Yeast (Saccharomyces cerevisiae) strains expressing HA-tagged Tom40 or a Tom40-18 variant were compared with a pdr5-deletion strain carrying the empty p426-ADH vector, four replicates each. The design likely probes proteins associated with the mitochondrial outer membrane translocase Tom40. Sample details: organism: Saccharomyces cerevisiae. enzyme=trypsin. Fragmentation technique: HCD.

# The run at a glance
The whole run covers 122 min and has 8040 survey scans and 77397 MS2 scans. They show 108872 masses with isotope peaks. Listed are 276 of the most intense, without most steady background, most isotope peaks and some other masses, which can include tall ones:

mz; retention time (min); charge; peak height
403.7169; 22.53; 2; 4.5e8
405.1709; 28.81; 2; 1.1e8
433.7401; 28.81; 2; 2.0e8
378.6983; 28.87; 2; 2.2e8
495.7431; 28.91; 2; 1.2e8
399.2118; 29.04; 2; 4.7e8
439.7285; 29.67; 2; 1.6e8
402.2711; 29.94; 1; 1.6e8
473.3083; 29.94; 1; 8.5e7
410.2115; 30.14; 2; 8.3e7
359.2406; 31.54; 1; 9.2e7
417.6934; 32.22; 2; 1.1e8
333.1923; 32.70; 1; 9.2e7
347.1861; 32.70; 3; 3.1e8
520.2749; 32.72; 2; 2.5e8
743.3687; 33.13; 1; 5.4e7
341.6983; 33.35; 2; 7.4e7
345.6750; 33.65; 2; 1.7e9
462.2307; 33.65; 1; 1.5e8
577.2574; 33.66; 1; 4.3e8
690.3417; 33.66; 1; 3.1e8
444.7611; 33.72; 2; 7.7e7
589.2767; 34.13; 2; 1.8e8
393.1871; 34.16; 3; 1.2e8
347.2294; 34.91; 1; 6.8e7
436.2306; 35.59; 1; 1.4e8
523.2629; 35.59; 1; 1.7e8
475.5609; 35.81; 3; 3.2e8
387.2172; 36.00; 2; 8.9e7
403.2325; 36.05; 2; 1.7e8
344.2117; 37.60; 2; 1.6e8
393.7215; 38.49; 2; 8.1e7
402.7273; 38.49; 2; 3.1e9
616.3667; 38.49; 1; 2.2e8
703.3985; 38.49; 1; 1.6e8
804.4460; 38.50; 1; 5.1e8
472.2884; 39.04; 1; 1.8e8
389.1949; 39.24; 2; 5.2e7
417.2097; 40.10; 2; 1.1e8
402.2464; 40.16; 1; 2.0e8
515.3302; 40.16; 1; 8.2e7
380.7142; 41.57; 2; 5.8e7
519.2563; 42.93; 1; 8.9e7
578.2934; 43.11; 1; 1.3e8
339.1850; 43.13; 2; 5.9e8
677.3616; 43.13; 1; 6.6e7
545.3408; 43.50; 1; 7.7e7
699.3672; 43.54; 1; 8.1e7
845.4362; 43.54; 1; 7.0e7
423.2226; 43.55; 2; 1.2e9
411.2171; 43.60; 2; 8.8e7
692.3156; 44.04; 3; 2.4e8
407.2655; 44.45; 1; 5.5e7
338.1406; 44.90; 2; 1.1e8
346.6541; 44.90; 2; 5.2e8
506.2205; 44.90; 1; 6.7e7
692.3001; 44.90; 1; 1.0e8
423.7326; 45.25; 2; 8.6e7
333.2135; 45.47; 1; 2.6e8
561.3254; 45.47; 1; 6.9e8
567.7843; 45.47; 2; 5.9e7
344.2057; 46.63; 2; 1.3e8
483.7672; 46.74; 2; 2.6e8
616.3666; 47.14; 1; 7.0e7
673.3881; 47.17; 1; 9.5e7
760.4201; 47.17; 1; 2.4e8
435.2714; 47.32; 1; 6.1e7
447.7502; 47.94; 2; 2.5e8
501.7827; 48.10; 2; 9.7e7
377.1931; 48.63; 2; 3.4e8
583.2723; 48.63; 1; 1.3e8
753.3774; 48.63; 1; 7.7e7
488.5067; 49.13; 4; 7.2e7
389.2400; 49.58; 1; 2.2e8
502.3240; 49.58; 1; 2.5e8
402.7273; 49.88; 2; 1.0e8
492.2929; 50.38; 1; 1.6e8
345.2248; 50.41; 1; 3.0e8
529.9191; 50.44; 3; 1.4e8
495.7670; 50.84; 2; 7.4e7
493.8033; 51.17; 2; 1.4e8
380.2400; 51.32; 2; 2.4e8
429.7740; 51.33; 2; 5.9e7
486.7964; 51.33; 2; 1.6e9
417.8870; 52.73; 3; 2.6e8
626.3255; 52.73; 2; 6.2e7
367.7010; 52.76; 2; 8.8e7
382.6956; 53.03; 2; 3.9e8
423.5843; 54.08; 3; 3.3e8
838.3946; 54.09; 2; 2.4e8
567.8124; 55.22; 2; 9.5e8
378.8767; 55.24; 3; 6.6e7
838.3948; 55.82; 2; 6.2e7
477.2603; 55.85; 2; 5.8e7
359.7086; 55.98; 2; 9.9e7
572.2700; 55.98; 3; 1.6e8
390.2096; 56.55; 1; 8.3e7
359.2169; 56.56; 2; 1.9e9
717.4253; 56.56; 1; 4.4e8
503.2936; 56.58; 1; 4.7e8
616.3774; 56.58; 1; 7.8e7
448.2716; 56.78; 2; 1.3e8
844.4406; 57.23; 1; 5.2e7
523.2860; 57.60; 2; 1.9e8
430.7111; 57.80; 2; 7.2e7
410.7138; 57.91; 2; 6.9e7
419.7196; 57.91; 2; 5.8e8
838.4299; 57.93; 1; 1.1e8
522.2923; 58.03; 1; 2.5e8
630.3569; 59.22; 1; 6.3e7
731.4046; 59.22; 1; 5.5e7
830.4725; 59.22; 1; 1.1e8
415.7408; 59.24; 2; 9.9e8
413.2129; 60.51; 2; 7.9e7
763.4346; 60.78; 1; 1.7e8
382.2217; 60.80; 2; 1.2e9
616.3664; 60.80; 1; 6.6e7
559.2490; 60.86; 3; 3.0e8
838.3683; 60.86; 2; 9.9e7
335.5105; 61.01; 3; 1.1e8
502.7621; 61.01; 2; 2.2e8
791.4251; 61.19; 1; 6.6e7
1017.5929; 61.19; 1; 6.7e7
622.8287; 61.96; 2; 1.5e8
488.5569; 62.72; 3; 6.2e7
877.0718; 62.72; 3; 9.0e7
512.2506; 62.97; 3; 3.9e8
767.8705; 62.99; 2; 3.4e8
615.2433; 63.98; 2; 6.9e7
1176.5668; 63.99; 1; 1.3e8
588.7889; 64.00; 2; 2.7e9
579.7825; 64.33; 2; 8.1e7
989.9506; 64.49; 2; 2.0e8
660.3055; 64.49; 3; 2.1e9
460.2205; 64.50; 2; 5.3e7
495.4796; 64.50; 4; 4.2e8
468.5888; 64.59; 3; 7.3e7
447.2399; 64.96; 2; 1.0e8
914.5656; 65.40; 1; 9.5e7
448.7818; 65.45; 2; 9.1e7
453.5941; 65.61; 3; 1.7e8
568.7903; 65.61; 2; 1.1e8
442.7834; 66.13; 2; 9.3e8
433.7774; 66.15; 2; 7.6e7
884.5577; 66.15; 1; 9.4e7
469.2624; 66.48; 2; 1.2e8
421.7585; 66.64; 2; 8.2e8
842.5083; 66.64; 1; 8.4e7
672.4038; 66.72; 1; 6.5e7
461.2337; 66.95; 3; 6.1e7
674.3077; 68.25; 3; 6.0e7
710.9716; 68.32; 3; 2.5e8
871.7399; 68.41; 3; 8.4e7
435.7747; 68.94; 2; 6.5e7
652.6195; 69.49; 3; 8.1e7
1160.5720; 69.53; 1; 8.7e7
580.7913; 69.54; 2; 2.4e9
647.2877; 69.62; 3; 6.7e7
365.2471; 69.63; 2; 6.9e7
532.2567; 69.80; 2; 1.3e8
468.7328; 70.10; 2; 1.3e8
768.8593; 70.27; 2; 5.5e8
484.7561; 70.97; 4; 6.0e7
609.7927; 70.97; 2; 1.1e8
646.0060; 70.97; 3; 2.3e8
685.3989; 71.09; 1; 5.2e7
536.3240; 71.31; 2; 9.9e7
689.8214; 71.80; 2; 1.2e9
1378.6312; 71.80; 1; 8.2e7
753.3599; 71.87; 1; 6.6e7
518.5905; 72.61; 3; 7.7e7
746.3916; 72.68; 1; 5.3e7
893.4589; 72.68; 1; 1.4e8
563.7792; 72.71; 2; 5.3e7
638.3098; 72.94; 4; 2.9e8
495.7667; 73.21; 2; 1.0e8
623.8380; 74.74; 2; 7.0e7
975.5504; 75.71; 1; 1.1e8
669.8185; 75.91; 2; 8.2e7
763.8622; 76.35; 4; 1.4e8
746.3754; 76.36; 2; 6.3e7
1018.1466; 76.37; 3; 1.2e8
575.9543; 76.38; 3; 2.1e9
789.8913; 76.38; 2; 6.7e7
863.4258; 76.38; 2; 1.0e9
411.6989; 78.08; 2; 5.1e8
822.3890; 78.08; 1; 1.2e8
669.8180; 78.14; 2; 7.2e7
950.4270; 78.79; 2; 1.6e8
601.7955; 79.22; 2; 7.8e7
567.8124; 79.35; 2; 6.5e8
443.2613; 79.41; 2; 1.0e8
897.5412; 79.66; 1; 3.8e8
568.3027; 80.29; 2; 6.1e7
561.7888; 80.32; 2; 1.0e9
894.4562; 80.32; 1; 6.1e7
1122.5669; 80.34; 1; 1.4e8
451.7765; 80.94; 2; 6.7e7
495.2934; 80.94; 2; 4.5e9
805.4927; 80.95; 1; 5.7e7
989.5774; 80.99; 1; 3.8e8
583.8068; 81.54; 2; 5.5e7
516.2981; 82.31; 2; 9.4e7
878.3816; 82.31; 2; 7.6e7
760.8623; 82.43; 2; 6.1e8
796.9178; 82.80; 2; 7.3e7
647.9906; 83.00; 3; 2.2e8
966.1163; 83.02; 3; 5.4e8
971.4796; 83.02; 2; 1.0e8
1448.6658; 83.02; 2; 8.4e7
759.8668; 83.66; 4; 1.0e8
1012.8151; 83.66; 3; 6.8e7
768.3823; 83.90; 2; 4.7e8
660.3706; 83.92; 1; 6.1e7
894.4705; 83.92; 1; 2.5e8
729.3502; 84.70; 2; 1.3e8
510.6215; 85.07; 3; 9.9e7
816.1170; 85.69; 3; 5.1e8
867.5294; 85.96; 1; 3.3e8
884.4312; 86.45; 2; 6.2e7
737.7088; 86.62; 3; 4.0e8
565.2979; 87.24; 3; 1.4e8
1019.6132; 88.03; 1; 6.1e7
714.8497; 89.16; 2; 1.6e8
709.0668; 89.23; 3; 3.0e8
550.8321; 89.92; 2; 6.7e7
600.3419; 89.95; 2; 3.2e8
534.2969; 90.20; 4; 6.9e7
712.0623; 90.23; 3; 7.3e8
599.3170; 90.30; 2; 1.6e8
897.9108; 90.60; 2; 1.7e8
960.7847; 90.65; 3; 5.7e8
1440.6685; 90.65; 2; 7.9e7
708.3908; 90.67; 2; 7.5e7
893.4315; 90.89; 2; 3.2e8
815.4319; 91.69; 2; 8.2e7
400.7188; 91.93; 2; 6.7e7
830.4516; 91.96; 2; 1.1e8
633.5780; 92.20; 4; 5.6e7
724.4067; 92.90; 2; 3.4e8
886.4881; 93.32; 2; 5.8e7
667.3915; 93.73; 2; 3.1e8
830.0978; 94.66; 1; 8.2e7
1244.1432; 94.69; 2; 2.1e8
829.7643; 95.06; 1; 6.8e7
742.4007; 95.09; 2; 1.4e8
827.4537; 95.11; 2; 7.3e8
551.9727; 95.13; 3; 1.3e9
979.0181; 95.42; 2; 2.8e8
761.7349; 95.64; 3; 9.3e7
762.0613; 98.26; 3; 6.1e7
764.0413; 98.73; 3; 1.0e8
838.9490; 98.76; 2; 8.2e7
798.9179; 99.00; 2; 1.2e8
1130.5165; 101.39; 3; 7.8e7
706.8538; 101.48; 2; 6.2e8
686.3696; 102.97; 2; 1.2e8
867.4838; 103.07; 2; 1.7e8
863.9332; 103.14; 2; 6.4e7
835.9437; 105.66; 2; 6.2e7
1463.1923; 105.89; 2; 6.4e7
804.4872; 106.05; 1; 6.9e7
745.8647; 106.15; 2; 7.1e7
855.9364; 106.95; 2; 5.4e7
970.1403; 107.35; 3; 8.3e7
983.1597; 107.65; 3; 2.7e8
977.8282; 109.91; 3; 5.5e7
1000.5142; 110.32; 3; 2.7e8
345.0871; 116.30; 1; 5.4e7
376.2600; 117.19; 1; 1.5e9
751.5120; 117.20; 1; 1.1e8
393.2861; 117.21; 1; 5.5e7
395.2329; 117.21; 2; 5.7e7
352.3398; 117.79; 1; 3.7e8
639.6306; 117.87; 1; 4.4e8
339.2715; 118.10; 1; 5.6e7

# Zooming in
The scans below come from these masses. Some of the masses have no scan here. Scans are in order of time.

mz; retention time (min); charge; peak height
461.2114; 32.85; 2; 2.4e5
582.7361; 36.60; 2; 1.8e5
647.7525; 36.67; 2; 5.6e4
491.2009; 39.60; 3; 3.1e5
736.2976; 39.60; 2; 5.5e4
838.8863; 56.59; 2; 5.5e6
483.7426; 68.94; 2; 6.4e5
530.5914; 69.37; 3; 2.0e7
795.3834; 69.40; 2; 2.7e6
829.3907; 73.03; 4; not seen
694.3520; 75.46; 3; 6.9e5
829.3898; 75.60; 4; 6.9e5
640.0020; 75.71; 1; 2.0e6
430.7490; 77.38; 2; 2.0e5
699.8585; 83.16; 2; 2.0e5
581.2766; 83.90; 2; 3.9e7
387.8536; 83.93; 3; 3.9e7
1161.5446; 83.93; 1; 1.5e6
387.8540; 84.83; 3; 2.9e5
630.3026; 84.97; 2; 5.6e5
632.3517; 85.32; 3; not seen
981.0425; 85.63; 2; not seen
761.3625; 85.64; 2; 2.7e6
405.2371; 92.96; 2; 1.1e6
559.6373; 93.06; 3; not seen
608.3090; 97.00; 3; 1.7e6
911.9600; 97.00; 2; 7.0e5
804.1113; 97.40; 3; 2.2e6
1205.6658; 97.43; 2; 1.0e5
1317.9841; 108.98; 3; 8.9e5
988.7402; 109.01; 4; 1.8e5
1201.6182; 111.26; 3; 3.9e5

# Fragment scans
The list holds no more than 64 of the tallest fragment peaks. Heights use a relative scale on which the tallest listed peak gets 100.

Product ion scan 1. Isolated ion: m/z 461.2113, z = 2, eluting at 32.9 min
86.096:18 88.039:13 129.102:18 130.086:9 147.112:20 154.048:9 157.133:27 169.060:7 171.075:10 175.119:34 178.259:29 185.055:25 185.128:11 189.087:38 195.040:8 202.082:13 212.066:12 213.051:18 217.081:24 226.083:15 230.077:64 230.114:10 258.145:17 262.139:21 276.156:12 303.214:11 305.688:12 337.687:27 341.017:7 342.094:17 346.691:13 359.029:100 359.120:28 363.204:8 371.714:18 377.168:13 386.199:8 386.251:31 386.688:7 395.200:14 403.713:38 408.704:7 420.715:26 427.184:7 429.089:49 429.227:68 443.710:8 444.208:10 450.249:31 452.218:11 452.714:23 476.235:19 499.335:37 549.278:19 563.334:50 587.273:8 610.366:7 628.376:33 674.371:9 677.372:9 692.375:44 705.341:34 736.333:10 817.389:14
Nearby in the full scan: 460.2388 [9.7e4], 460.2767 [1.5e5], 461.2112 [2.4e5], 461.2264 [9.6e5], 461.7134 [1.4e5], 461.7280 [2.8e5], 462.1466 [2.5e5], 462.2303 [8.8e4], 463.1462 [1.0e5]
Best hit: SETQVDDK - 90%
Fragment assignments:
  88.039 D immonium
  129.102 y1-H2O+
  130.086 y1-NH3+
  147.112 y1+
  189.087 a2+
  217.081 b2+
  262.139 y2+
  377.168 y3+
  476.235 y4+
  587.273 y5-NH3+
  705.341 y6+

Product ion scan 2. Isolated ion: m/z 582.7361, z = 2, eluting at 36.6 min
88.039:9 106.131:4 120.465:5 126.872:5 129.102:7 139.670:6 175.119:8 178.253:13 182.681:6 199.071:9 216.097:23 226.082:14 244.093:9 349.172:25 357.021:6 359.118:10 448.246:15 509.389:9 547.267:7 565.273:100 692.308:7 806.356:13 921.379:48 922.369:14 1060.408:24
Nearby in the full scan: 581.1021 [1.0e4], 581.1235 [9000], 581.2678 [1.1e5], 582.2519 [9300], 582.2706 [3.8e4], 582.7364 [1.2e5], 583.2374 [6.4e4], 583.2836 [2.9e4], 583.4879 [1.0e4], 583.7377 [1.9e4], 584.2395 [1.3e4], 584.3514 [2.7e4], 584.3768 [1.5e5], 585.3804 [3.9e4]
Best hit: NEDNDEVSDK - 99%
Fragment assignments:
  88.039 D immonium
  129.102 y1-H2O+
  216.097 a2+
  226.082 b2-H2O+
  244.093 b2+
  349.172 y3+
  359.118 b3+
  448.246 y4+
  692.308 y6+
  806.356 y7+
  921.379 y8+

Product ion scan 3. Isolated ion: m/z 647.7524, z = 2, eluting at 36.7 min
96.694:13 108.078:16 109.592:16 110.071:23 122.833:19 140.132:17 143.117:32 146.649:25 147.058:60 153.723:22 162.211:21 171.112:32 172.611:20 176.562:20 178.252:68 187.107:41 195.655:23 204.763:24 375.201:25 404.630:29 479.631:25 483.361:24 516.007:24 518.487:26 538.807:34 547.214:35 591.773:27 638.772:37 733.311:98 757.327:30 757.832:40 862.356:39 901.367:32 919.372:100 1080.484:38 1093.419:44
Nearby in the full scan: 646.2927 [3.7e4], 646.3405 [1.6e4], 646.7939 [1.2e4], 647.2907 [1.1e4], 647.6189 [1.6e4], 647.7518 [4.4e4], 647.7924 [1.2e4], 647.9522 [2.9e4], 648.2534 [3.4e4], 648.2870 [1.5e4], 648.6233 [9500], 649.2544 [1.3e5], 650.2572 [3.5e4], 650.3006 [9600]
Best hit: SNC[+71.0371]GEGGEDAER - 90%
Fragment assignments:
  375.201 y3+
  547.214 y10++
  733.311 y7+
  862.356 y8+
  901.367 y9-H2O+
  919.372 y9+
  1093.419 y10+

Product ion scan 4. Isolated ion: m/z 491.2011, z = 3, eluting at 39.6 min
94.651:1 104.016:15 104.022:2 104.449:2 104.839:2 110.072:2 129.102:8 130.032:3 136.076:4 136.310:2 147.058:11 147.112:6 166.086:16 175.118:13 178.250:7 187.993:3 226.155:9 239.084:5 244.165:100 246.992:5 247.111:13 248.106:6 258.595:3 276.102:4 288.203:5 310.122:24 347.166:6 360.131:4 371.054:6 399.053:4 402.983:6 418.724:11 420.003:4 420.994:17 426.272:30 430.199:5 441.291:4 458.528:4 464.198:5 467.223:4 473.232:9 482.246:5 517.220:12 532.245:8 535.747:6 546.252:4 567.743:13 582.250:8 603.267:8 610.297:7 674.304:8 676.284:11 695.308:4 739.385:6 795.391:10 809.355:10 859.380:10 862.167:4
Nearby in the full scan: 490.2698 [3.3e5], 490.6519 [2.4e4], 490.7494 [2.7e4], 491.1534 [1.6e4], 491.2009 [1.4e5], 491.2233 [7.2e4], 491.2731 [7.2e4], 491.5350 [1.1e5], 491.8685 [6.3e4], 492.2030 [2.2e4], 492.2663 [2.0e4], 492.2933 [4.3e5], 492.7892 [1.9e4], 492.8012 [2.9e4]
Best hit: C[+71.0371]YTC[+71.0371]GQAGHM[+15.9949]SR - 90%
Fragment assignments:
  110.072 H immonium
  136.076 Y immonium
  147.058 a1+
  175.118 y1+
  310.122 a2+
  360.131 C[+71.0371]GQ internal
  430.199 y8++
  482.246 y4-CH4SO+
  517.220 y9++
  535.747 y10-CH4SO++
  546.252 y4+
  567.743 y10++
  603.267 y5+
  674.304 y6+
  795.391 y8-CH4SO+
  859.380 y8+

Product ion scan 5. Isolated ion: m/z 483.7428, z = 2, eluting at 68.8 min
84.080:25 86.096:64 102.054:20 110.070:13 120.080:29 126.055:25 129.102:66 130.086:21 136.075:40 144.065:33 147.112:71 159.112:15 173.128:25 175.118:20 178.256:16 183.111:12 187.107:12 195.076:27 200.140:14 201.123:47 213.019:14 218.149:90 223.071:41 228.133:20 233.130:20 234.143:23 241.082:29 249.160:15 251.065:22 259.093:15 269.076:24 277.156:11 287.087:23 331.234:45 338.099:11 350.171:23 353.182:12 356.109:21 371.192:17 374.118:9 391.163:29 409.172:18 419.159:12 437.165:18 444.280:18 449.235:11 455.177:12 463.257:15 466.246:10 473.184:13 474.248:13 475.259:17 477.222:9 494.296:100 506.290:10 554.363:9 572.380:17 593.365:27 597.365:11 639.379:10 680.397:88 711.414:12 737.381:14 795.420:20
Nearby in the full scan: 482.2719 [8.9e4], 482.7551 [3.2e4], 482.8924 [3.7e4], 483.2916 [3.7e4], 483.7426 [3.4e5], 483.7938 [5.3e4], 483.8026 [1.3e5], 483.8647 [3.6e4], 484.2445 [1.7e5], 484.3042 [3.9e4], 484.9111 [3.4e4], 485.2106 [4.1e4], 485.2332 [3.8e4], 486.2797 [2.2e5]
Best hit: [Acetyl]-EDSVYLAK - 90%
Fragment assignments:
  84.080 K-NH3 immonium
  86.096 L/I immonium
  102.054 E immonium
  129.102 y1-H2O+
  130.086 y1-NH3+
  136.075 Y immonium
  144.065 a1+
  147.112 y1+
  159.112 SV-CO internal
  187.107 SV internal
  200.140 y2-H2O+
  201.123 y2-NH3+
  218.149 y2+
  249.160 YL-CO internal
  259.093 a2+
  269.076 b2-H2O+
  277.156 YL internal
  287.087 b2+
  331.234 y3+
  350.171 SVY internal
  356.109 b3-H2O+
  374.118 b3+
  455.177 b4-H2O+
  463.257 SVYL internal
  473.184 b4+
  494.296 y4+
  593.365 y5+
  680.397 y6+
  795.420 y7+

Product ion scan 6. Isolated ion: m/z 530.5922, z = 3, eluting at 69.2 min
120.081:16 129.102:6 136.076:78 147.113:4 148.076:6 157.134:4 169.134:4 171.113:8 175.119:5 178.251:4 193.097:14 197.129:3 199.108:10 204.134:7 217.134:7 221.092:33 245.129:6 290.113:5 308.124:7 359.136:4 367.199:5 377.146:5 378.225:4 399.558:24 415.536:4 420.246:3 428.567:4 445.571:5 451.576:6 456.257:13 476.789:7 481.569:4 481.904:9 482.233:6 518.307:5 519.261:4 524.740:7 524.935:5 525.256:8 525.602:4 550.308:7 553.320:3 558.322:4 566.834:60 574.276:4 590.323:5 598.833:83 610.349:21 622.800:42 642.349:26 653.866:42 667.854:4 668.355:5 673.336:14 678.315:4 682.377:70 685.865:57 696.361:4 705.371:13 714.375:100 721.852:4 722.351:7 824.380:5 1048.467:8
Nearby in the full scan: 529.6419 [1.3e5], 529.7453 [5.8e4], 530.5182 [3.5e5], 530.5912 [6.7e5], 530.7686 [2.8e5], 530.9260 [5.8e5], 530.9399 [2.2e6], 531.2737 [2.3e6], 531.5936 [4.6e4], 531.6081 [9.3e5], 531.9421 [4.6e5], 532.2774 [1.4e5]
Best hit: FPTPVSHNDDLYGK - 99%
Fragment assignments:
  120.081 F immonium
  129.102 y1-H2O+
  136.076 Y immonium
  147.113 y1+
  204.134 y2+
  217.134 a2+
  245.129 b2+
  367.199 y3+
  415.536 y11+++
  481.569 y13+++
  524.740 y9++
  574.276 y10++
  622.800 y11++
  721.852 y13++
  722.351 y13++ iso1
  824.380 y7+
  1048.467 y9+

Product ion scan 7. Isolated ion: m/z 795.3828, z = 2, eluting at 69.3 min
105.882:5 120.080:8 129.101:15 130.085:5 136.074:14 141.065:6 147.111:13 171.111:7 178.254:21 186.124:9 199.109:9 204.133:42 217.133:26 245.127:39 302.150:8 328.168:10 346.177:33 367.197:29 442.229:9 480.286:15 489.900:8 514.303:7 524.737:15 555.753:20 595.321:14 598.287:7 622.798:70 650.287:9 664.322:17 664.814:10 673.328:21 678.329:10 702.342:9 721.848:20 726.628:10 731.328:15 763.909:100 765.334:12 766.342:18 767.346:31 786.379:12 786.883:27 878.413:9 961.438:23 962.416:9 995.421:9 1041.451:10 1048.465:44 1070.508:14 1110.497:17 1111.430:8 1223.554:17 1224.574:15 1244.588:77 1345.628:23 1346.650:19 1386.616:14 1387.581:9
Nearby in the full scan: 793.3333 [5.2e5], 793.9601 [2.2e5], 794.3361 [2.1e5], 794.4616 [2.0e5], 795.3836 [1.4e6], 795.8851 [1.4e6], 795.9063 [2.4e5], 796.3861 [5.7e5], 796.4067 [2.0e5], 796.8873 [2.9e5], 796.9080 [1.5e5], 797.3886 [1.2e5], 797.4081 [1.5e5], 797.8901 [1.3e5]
The same neutral mass as scan 6, in a different charge state and at about the same time. The peaks in common include that scan's b2+, y1+, y2+, y3+, y9+, y9++, y11++ and y13++.
Best hit: FPTPVSHNDDLYGK - 99%
Fragment assignments:
  120.080 F immonium
  129.101 y1-H2O+
  130.085 y1-NH3+
  136.074 Y immonium
  147.111 y1+
  171.111 PT-CO internal
  186.124 y2-H2O+
  199.109 PT internal
  204.133 y2+
  217.133 a2+
  245.127 b2+
  328.168 b3-H2O+
  346.177 b3+
  367.197 y3+
  480.286 y4+
  524.737 y9++
  555.753 b10++
  622.798 y11++
  650.287 PVSHND internal
  664.322 y12-H2O++
  664.814 y12-NH3++
  673.328 y12++
  721.848 y13++
  786.379 prec-H2O++
  786.883 prec-NH3++
  961.438 y8+
  1048.465 y9+
  1110.497 b10+
  1223.554 b11+
  1244.588 y11+
  1345.628 y12+
  1386.616 b12+

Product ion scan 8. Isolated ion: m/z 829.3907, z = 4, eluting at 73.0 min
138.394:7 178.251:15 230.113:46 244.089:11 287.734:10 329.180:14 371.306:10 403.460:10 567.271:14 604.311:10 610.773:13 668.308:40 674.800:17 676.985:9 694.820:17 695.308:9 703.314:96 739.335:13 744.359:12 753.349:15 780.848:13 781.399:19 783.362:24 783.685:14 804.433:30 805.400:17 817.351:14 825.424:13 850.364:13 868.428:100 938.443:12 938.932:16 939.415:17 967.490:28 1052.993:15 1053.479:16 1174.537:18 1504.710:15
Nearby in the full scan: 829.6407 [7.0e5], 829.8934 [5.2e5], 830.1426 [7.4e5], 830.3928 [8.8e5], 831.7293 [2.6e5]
Best hit: TQVPHVYTM[+15.9949]SPTKEEMTQNEVSITC[+71.0371]M[+15.9949]VK - 45%; alternatively TQVPHVYTMSPTKEEM[+15.9949]TQNEVSITC[+71.0371]M[+15.9949]VK - 45%
The site of the modification is ambiguous.
Fragment assignments for the first candidate:
  230.113 b2+
  329.180 b3+
  567.271 y4+
  604.311 y5-CH4SO+
  668.308 y5+
  781.399 y6+
  783.362 b20+++
  804.433 y7-CH4SO+
  825.424 b7+
  868.428 y7+
  938.443 b16++
  967.490 y8+
  1052.993 b18++
  1174.537 b20++

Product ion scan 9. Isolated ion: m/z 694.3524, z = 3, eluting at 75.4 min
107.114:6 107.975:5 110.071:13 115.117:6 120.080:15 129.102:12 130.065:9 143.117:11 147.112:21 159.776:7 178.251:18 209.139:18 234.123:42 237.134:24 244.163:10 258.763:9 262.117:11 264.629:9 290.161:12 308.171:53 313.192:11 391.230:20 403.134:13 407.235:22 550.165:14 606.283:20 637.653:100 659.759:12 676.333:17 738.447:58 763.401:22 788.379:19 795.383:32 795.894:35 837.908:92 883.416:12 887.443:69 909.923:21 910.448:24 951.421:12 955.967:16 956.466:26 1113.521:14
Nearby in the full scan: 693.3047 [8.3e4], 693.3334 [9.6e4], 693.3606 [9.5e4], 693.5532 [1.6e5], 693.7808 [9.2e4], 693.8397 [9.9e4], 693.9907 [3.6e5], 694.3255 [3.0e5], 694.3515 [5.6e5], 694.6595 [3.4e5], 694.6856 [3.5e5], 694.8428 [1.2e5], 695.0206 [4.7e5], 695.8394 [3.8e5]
Best hit: AVHVVNVLGGREEDGWSEK - 90%
Fragment assignments:
  110.071 H immonium
  129.102 y1-H2O+
  143.117 a2+
  147.112 y1+
  290.161 b3-H2O+
  308.171 b3+
  407.235 b4+
  606.283 y5+
  637.653 y17+++
  788.379 y14++
  837.908 y15++
  887.443 y16++
  955.967 y17++
  956.466 y17++ iso1

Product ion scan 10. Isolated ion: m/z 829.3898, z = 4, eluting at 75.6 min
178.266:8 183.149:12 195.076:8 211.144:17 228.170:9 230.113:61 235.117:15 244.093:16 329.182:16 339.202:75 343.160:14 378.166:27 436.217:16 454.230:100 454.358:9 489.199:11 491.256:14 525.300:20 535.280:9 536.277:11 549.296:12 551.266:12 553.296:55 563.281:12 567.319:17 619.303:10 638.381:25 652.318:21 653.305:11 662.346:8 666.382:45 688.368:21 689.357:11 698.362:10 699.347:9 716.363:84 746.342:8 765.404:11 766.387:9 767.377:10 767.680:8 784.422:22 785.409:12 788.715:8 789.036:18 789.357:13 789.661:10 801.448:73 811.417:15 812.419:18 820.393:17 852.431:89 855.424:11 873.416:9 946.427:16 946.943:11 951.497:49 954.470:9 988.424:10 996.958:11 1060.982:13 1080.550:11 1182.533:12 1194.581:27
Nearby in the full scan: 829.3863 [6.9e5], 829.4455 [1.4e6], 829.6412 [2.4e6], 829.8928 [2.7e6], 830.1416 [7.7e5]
Best hit: TQVPHVYTM[+15.9949]SPTKEEM[+15.9949]TQNEVSITC[+71.0371]MVK - 90%
Fragment assignments:
  228.170 y2-H2O+
  230.113 b2+
  329.182 b3+
  343.160 NEV internal
  551.266 y4+
  652.318 y5+
  653.305 y11-NH3++
  765.404 y6+
  852.431 y7+
  946.427 b16++
  951.497 y8+
  988.424 b17-NH3++
  996.958 b17++
  1060.982 b18++
  1080.550 y9+
  1182.533 b20++
  1194.581 y10+

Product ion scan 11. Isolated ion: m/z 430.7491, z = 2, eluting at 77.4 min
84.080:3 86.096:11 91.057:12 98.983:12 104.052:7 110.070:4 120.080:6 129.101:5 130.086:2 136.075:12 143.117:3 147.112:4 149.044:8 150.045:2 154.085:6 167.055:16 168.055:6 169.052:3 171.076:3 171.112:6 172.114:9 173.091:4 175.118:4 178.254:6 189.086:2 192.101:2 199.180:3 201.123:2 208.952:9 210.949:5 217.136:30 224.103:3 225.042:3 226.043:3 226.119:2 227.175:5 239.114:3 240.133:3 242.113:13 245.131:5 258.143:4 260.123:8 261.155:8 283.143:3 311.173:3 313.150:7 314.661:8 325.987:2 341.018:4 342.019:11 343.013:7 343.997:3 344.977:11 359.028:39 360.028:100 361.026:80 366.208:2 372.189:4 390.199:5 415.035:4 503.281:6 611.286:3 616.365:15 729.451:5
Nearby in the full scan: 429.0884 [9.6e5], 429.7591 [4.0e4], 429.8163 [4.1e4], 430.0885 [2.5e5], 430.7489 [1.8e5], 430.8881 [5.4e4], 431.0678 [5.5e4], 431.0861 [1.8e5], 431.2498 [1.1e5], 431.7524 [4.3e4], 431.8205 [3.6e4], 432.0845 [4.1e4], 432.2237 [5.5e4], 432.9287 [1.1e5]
Best hit: MLLLENK - 99%
Fragment assignments:
  84.080 K-NH3 immonium
  86.096 L/I immonium
  104.052 M immonium
  129.101 y1-H2O+
  130.086 y1-NH3+
  147.112 y1+
  217.136 a2+
  245.131 b2+
  261.155 y2+
  372.189 y3-H2O+
  390.199 y3+
  503.281 y4+
  616.365 y5+
  729.451 y6+

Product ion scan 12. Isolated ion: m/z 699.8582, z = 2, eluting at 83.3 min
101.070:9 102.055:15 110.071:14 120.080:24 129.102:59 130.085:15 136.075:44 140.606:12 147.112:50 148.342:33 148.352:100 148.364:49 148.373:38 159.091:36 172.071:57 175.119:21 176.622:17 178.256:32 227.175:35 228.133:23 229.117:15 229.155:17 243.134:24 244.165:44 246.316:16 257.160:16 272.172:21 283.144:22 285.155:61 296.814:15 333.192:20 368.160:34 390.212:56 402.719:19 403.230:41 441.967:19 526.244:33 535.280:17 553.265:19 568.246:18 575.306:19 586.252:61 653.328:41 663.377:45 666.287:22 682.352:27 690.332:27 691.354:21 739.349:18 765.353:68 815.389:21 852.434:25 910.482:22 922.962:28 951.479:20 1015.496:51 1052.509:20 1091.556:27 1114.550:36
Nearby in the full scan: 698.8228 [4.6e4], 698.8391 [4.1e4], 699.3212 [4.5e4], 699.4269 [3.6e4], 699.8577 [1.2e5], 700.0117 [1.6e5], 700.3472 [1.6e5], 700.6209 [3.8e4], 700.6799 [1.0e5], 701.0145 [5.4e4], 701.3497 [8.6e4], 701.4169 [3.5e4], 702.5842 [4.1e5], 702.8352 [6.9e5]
Best hit: GNIVYIM[Oxidation]NSFPK - 99%
Fragment assignments:
  120.080 F immonium
  129.102 y1-H2O+
  130.085 y1-NH3+
  136.075 Y immonium
  147.112 y1+
  172.071 b2+
  244.165 y2+
  257.160 a3+
  285.155 b3+
  691.354 prec-NH3++
  739.349 y6+
  852.434 y7+
  1015.496 y8+
  1091.556 b10-CH4SO+
  1114.550 y9+

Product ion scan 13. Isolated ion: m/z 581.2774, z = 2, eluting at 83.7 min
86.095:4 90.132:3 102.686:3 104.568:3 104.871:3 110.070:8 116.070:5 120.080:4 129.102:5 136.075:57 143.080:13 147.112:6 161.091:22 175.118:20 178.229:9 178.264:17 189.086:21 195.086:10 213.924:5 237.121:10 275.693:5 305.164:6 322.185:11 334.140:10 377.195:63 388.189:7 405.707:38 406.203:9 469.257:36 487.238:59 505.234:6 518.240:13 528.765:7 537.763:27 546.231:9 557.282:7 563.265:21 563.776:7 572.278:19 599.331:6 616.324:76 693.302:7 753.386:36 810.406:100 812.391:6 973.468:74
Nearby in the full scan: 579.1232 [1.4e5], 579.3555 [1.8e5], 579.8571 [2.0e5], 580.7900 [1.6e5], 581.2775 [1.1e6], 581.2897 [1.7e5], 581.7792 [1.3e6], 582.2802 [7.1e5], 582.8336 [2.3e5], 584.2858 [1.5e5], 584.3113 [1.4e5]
Best hit: STYGHFFFR - 99%
Fragment assignments:
  110.070 H immonium
  120.080 F immonium
  136.075 Y immonium
  161.091 a2+
  175.118 y1+
  189.086 b2+
  195.086 GH internal
  305.164 y2-NH3+
  322.185 y2+
  334.140 b3-H2O+
  377.195 y5++
  405.707 y6++
  469.257 y3+
  487.238 y7++
  518.240 a5+
  537.763 y8++
  546.231 b5+
  572.278 prec-H2O++
  616.324 y4+
  693.302 b6+
  753.386 y5+
  810.406 y6+
  973.468 y7+

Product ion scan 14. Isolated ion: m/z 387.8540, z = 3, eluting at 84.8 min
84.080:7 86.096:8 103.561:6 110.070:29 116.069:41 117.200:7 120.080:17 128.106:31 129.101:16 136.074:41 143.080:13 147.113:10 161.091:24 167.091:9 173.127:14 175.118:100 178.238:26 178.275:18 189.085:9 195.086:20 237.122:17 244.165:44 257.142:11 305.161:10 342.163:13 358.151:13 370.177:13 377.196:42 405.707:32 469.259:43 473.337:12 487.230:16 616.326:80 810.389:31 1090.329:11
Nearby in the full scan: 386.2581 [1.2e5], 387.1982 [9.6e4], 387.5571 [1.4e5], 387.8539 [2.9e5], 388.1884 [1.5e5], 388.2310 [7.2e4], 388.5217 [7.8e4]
The same neutral mass as scan 13, at another charge. Shared peaks include scan 13's b2+, y1+, y3+, y4+, y5++, y6+, y6++ and y7++.
Best hit: STYGHFFFR - 99%
Fragment assignments:
  110.070 H immonium
  120.080 F immonium
  136.074 Y immonium
  161.091 a2+
  167.091 GH-CO internal
  175.118 y1+
  189.085 b2+
  195.086 GH internal
  305.161 y2-NH3+
  358.151 YGH internal
  377.196 y5++
  405.707 y6++
  469.259 y3+
  487.230 y7++
  616.326 y4+
  810.389 y6+

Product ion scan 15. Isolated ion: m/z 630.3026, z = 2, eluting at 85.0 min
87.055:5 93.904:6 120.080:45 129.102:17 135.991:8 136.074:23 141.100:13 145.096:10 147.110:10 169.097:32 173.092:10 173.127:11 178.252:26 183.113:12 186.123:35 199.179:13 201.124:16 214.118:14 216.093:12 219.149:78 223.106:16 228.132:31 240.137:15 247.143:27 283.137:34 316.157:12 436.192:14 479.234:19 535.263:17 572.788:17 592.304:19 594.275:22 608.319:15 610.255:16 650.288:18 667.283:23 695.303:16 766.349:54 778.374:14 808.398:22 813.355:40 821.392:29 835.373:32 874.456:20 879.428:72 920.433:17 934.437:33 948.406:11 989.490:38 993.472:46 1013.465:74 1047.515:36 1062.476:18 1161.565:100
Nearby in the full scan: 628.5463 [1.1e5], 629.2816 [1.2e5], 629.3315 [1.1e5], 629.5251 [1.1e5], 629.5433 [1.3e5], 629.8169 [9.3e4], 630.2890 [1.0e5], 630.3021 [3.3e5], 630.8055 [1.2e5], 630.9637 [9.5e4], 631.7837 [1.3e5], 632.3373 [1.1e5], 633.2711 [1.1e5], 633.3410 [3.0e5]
Best hit: FVSLYDVC[+71.0371]DK - 90%
Fragment assignments:
  120.080 F immonium
  136.074 Y immonium
  147.110 y1+
  219.149 a2+
  247.143 b2+
  436.192 y3+
  535.263 y4+
  592.304 b5-H2O+
  650.288 y5+
  813.355 y6+
  1013.465 y8+

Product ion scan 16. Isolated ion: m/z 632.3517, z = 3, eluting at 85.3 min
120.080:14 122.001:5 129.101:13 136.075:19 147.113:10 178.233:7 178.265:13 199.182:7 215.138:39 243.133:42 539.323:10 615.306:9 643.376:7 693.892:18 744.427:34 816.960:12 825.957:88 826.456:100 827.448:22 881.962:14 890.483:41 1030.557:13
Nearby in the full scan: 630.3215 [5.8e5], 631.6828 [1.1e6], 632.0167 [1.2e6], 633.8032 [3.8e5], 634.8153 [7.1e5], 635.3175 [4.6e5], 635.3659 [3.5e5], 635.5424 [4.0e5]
Best hit: IEYTTVRPLSSELSGLK selected as M+2 - 90%
Fragment assignments:
  129.101 y1-H2O+
  136.075 Y immonium
  147.113 y1+
  215.138 a2+
  243.133 b2+
  643.376 y12++
  693.892 y13++
  744.427 y14++
  816.960 y15-H2O++
  825.957 y15++
  826.456 y15++ iso1
  881.962 y16-NH3++
  890.483 y16++
  1030.557 y10+

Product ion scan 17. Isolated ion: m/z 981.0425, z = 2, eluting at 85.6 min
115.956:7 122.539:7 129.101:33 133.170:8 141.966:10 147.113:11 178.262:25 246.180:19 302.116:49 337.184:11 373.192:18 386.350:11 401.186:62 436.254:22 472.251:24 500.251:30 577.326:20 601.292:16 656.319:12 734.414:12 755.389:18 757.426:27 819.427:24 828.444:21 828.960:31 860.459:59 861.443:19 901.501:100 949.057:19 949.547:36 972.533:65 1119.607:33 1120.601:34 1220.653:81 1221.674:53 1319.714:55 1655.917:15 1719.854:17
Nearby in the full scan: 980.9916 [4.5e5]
Best hit: IKPGM[Oxidation]VVTFAPAGVTTEVK - 98%
Fragment assignments:
  129.101 y1-H2O+
  147.113 y1+
  246.180 y2+
  302.116 PGM[Oxidation] internal
  401.186 PGM[Oxidation]V internal
  500.251 PGM[Oxidation]VV internal
  577.326 y5+
  734.414 b15-H2O++
  860.459 y17++
  901.501 y9+
  972.533 y10+
  1119.607 y11+
  1120.601 y11+ iso1
  1220.653 y12+
  1319.714 y13+

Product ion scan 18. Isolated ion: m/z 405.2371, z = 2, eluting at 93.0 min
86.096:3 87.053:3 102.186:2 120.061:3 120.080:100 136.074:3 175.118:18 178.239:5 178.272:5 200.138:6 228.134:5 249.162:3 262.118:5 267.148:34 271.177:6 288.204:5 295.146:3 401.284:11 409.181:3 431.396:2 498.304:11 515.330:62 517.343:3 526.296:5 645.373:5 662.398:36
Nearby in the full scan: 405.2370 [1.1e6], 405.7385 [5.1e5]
Best hit: FFGGLRL - 90%
Fragment assignments:
  86.096 L/I immonium
  120.080 F immonium
  228.134 GGL internal
  262.118 FGG internal
  267.148 a2+
  271.177 y2-NH3+
  288.204 y2+
  295.146 b2+
  401.284 y3+
  409.181 b4+
  498.304 y5-NH3+
  515.330 y5+
  645.373 y6-NH3+
  662.398 y6+

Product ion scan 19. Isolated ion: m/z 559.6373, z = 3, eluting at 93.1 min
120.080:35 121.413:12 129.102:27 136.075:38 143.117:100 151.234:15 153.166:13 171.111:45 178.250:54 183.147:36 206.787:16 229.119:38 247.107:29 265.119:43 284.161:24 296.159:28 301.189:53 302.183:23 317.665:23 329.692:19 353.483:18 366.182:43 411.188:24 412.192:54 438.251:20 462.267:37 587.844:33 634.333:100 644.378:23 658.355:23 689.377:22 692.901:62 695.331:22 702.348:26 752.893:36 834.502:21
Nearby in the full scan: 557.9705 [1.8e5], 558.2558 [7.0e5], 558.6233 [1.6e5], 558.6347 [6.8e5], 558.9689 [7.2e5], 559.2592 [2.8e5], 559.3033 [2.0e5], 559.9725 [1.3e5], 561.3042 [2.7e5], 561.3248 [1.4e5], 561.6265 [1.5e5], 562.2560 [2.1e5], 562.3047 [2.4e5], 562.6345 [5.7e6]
Best hit: EYPLAVELKPFTNR - 90%
Fragment assignments:
  120.080 F immonium
  136.075 Y immonium
  265.119 a2+
  317.665 y5++
  438.251 y7++
  462.267 y12+++
  587.844 y10++
  634.333 y5+
  644.378 y11++
  692.901 y12++

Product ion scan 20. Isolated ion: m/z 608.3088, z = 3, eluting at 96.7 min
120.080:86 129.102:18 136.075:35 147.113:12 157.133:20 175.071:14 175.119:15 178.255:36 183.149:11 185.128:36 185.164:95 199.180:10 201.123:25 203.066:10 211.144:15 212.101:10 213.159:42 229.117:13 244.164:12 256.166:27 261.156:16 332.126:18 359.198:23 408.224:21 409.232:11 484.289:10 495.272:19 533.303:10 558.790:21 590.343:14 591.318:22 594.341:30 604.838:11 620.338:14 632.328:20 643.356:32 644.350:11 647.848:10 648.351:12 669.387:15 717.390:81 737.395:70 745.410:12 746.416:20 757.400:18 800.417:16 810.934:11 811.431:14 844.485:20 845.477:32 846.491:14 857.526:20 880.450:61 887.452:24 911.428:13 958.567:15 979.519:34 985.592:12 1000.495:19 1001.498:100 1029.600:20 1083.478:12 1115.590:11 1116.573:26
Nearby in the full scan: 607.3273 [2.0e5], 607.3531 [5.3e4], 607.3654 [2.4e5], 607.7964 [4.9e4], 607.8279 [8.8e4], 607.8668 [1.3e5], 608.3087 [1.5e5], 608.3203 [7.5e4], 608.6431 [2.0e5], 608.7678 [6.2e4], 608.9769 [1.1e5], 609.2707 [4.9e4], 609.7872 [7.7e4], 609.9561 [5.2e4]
Best hit: DSFPIFHVYPSSSLAR - 99%
Fragment assignments:
  120.080 F immonium
  136.075 Y immonium
  175.071 a2+
  175.119 y1+
  203.066 b2+
  332.126 b3-H2O+
  359.198 y7++
  495.272 PIFH internal
  533.303 y5+
  558.790 y10++
  594.341 PIFHV internal
  620.338 y6+
  632.328 y11++
  717.390 y7+
  737.395 y13++
  757.400 PIFHVY internal
  810.934 y14++
  811.431 y14++ iso1
  880.450 y8+
  979.519 y9+
  1116.573 y10+

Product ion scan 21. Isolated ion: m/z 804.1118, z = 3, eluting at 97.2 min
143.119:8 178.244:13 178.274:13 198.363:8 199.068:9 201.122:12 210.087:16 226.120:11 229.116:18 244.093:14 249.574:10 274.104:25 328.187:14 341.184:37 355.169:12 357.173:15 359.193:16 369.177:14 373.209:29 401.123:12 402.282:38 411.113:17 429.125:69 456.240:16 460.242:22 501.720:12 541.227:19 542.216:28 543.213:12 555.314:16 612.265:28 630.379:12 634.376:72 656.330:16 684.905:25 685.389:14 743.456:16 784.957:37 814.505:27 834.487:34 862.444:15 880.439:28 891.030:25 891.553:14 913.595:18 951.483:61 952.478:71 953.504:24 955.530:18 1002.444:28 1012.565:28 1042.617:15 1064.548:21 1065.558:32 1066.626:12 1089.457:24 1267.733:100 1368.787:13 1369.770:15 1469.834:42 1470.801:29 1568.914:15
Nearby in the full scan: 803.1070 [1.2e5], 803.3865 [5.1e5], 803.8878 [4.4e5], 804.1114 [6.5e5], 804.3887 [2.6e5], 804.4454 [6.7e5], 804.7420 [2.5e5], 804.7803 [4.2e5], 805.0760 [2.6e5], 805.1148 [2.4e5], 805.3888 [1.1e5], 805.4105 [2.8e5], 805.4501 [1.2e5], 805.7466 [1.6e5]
Best hit: ESGIDGALVVTTPQEVALLDVRK - 99%
Fragment assignments:
  199.068 b2-H2O+
  244.093 DGA internal
  274.104 b3+
  328.187 LDV internal
  369.177 b4-H2O+
  402.282 y3+
  541.227 b6-H2O+
  612.265 b7-H2O+
  634.376 y11++
  684.905 y12++
  784.957 y14++
  814.505 y7+
  834.487 y15++
  891.030 y16++
  913.595 y8+
  1012.565 y19++
  1042.617 y9+
  1267.733 y11+
  1368.787 y12+
  1469.834 y13+
  1568.914 y14+

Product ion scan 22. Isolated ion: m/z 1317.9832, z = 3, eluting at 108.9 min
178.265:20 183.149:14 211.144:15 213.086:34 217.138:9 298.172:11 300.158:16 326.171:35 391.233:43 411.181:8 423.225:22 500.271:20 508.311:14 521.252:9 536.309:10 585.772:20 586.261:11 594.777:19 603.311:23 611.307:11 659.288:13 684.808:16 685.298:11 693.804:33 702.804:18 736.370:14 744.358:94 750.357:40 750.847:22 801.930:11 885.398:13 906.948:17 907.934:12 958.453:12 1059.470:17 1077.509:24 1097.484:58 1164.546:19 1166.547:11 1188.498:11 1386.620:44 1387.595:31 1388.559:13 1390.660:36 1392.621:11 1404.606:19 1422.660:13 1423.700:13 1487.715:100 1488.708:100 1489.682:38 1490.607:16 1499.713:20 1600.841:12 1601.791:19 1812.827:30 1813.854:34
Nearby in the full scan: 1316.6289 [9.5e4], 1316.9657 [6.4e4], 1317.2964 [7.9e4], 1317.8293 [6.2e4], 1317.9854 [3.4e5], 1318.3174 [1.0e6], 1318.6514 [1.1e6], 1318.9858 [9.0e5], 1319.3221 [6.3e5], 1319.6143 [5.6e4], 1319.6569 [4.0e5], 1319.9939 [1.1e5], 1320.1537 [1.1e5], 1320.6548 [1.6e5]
Best hit: TPTTVSEQNTEESIIADLPLPDLPPESPTEFPDPFK - 90%
Fragment assignments:
  300.158 b3+
  326.171 DLP internal
  391.233 y3+
  423.225 PLPD internal
  500.271 b5+
  536.309 PLPDL internal
  603.311 y5+
  744.358 y13++
  906.948 y16++
  958.453 b9+
  1077.509 y9+
  1164.546 y10+
  1386.620 b13-H2O+
  1387.595 b13-NH3+
  1390.660 y12+
  1404.606 b13+
  1487.715 y13+
  1488.708 y13+ iso1
  1499.713 b14-H2O+

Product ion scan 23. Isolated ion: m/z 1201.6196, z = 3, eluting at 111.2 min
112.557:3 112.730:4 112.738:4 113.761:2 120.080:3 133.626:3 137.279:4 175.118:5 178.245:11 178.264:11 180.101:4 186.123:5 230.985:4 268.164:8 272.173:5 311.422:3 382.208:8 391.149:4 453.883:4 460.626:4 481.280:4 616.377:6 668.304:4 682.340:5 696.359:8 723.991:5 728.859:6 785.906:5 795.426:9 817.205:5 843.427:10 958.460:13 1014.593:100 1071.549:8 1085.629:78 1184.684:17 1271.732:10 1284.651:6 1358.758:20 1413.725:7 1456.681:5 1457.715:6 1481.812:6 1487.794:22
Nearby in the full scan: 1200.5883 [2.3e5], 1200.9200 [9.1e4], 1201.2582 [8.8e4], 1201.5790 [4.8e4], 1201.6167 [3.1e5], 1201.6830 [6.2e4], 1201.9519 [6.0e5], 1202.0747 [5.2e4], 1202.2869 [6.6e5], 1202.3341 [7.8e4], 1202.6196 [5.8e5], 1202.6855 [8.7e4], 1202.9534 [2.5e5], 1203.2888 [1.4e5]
Best hit: NVPGINSLNFDIEQQIM[Oxidation]SVESSVAPSTIINTLR - 90%
Fragment assignments:
  120.080 F immonium
  175.118 y1+
  186.123 a2+
  268.164 PGI internal
  382.208 PGIN internal
  481.280 b5+
  616.377 y5+
  682.340 b7+
  795.426 b8+
  1014.593 y9+
  1085.629 y10+
  1184.684 y11+
  1271.732 y12+
  1284.651 b12+
  1358.758 y13+
  1413.725 b13+
  1487.794 y14+

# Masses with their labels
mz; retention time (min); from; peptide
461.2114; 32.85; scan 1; SETQVDDK
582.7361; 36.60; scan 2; NEDNDEVSDK
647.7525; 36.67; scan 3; SNC[+71.0371]GEGGEDAER
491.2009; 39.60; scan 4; C[+71.0371]YTC[+71.0371]GQAGHM[+15.9949]SR
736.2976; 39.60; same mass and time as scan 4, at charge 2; C[+71.0371]YTC[+71.0371]GQAGHM[+15.9949]SR
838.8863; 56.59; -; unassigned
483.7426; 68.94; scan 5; [Acetyl]-EDSVYLAK
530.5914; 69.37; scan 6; FPTPVSHNDDLYGK
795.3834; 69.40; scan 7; FPTPVSHNDDLYGK
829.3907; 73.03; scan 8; TQVPHVYTM[+15.9949]SPTKEEMTQNEVSITC[+71.0371]M[+15.9949]VK (site uncertain)
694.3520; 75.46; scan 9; AVHVVNVLGGREEDGWSEK
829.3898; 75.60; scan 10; TQVPHVYTM[+15.9949]SPTKEEM[+15.9949]TQNEVSITC[+71.0371]MVK
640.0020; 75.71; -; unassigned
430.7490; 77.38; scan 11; MLLLENK
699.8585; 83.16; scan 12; GNIVYIM[Oxidation]NSFPK
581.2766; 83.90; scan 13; STYGHFFFR
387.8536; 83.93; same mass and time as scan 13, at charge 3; STYGHFFFR
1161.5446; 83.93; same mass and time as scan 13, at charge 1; STYGHFFFR
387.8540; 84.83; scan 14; STYGHFFFR
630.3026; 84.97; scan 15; FVSLYDVC[+71.0371]DK
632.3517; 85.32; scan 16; IEYTTVRPLSSELSGLK selected as M+2
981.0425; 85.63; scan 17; IKPGM[Oxidation]VVTFAPAGVTTEVK
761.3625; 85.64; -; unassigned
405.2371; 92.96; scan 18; FFGGLRL
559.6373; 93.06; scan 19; EYPLAVELKPFTNR
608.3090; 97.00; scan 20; DSFPIFHVYPSSSLAR
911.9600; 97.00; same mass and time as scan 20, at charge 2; DSFPIFHVYPSSSLAR
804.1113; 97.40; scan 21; ESGIDGALVVTTPQEVALLDVRK
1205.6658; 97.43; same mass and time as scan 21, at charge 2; ESGIDGALVVTTPQEVALLDVRK
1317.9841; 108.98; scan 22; TPTTVSEQNTEESIIADLPLPDLPPESPTEFPDPFK
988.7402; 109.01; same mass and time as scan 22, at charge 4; TPTTVSEQNTEESIIADLPLPDLPPESPTEFPDPFK
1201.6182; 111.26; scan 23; NVPGINSLNFDIEQQIM[Oxidation]SVESSVAPSTIINTLR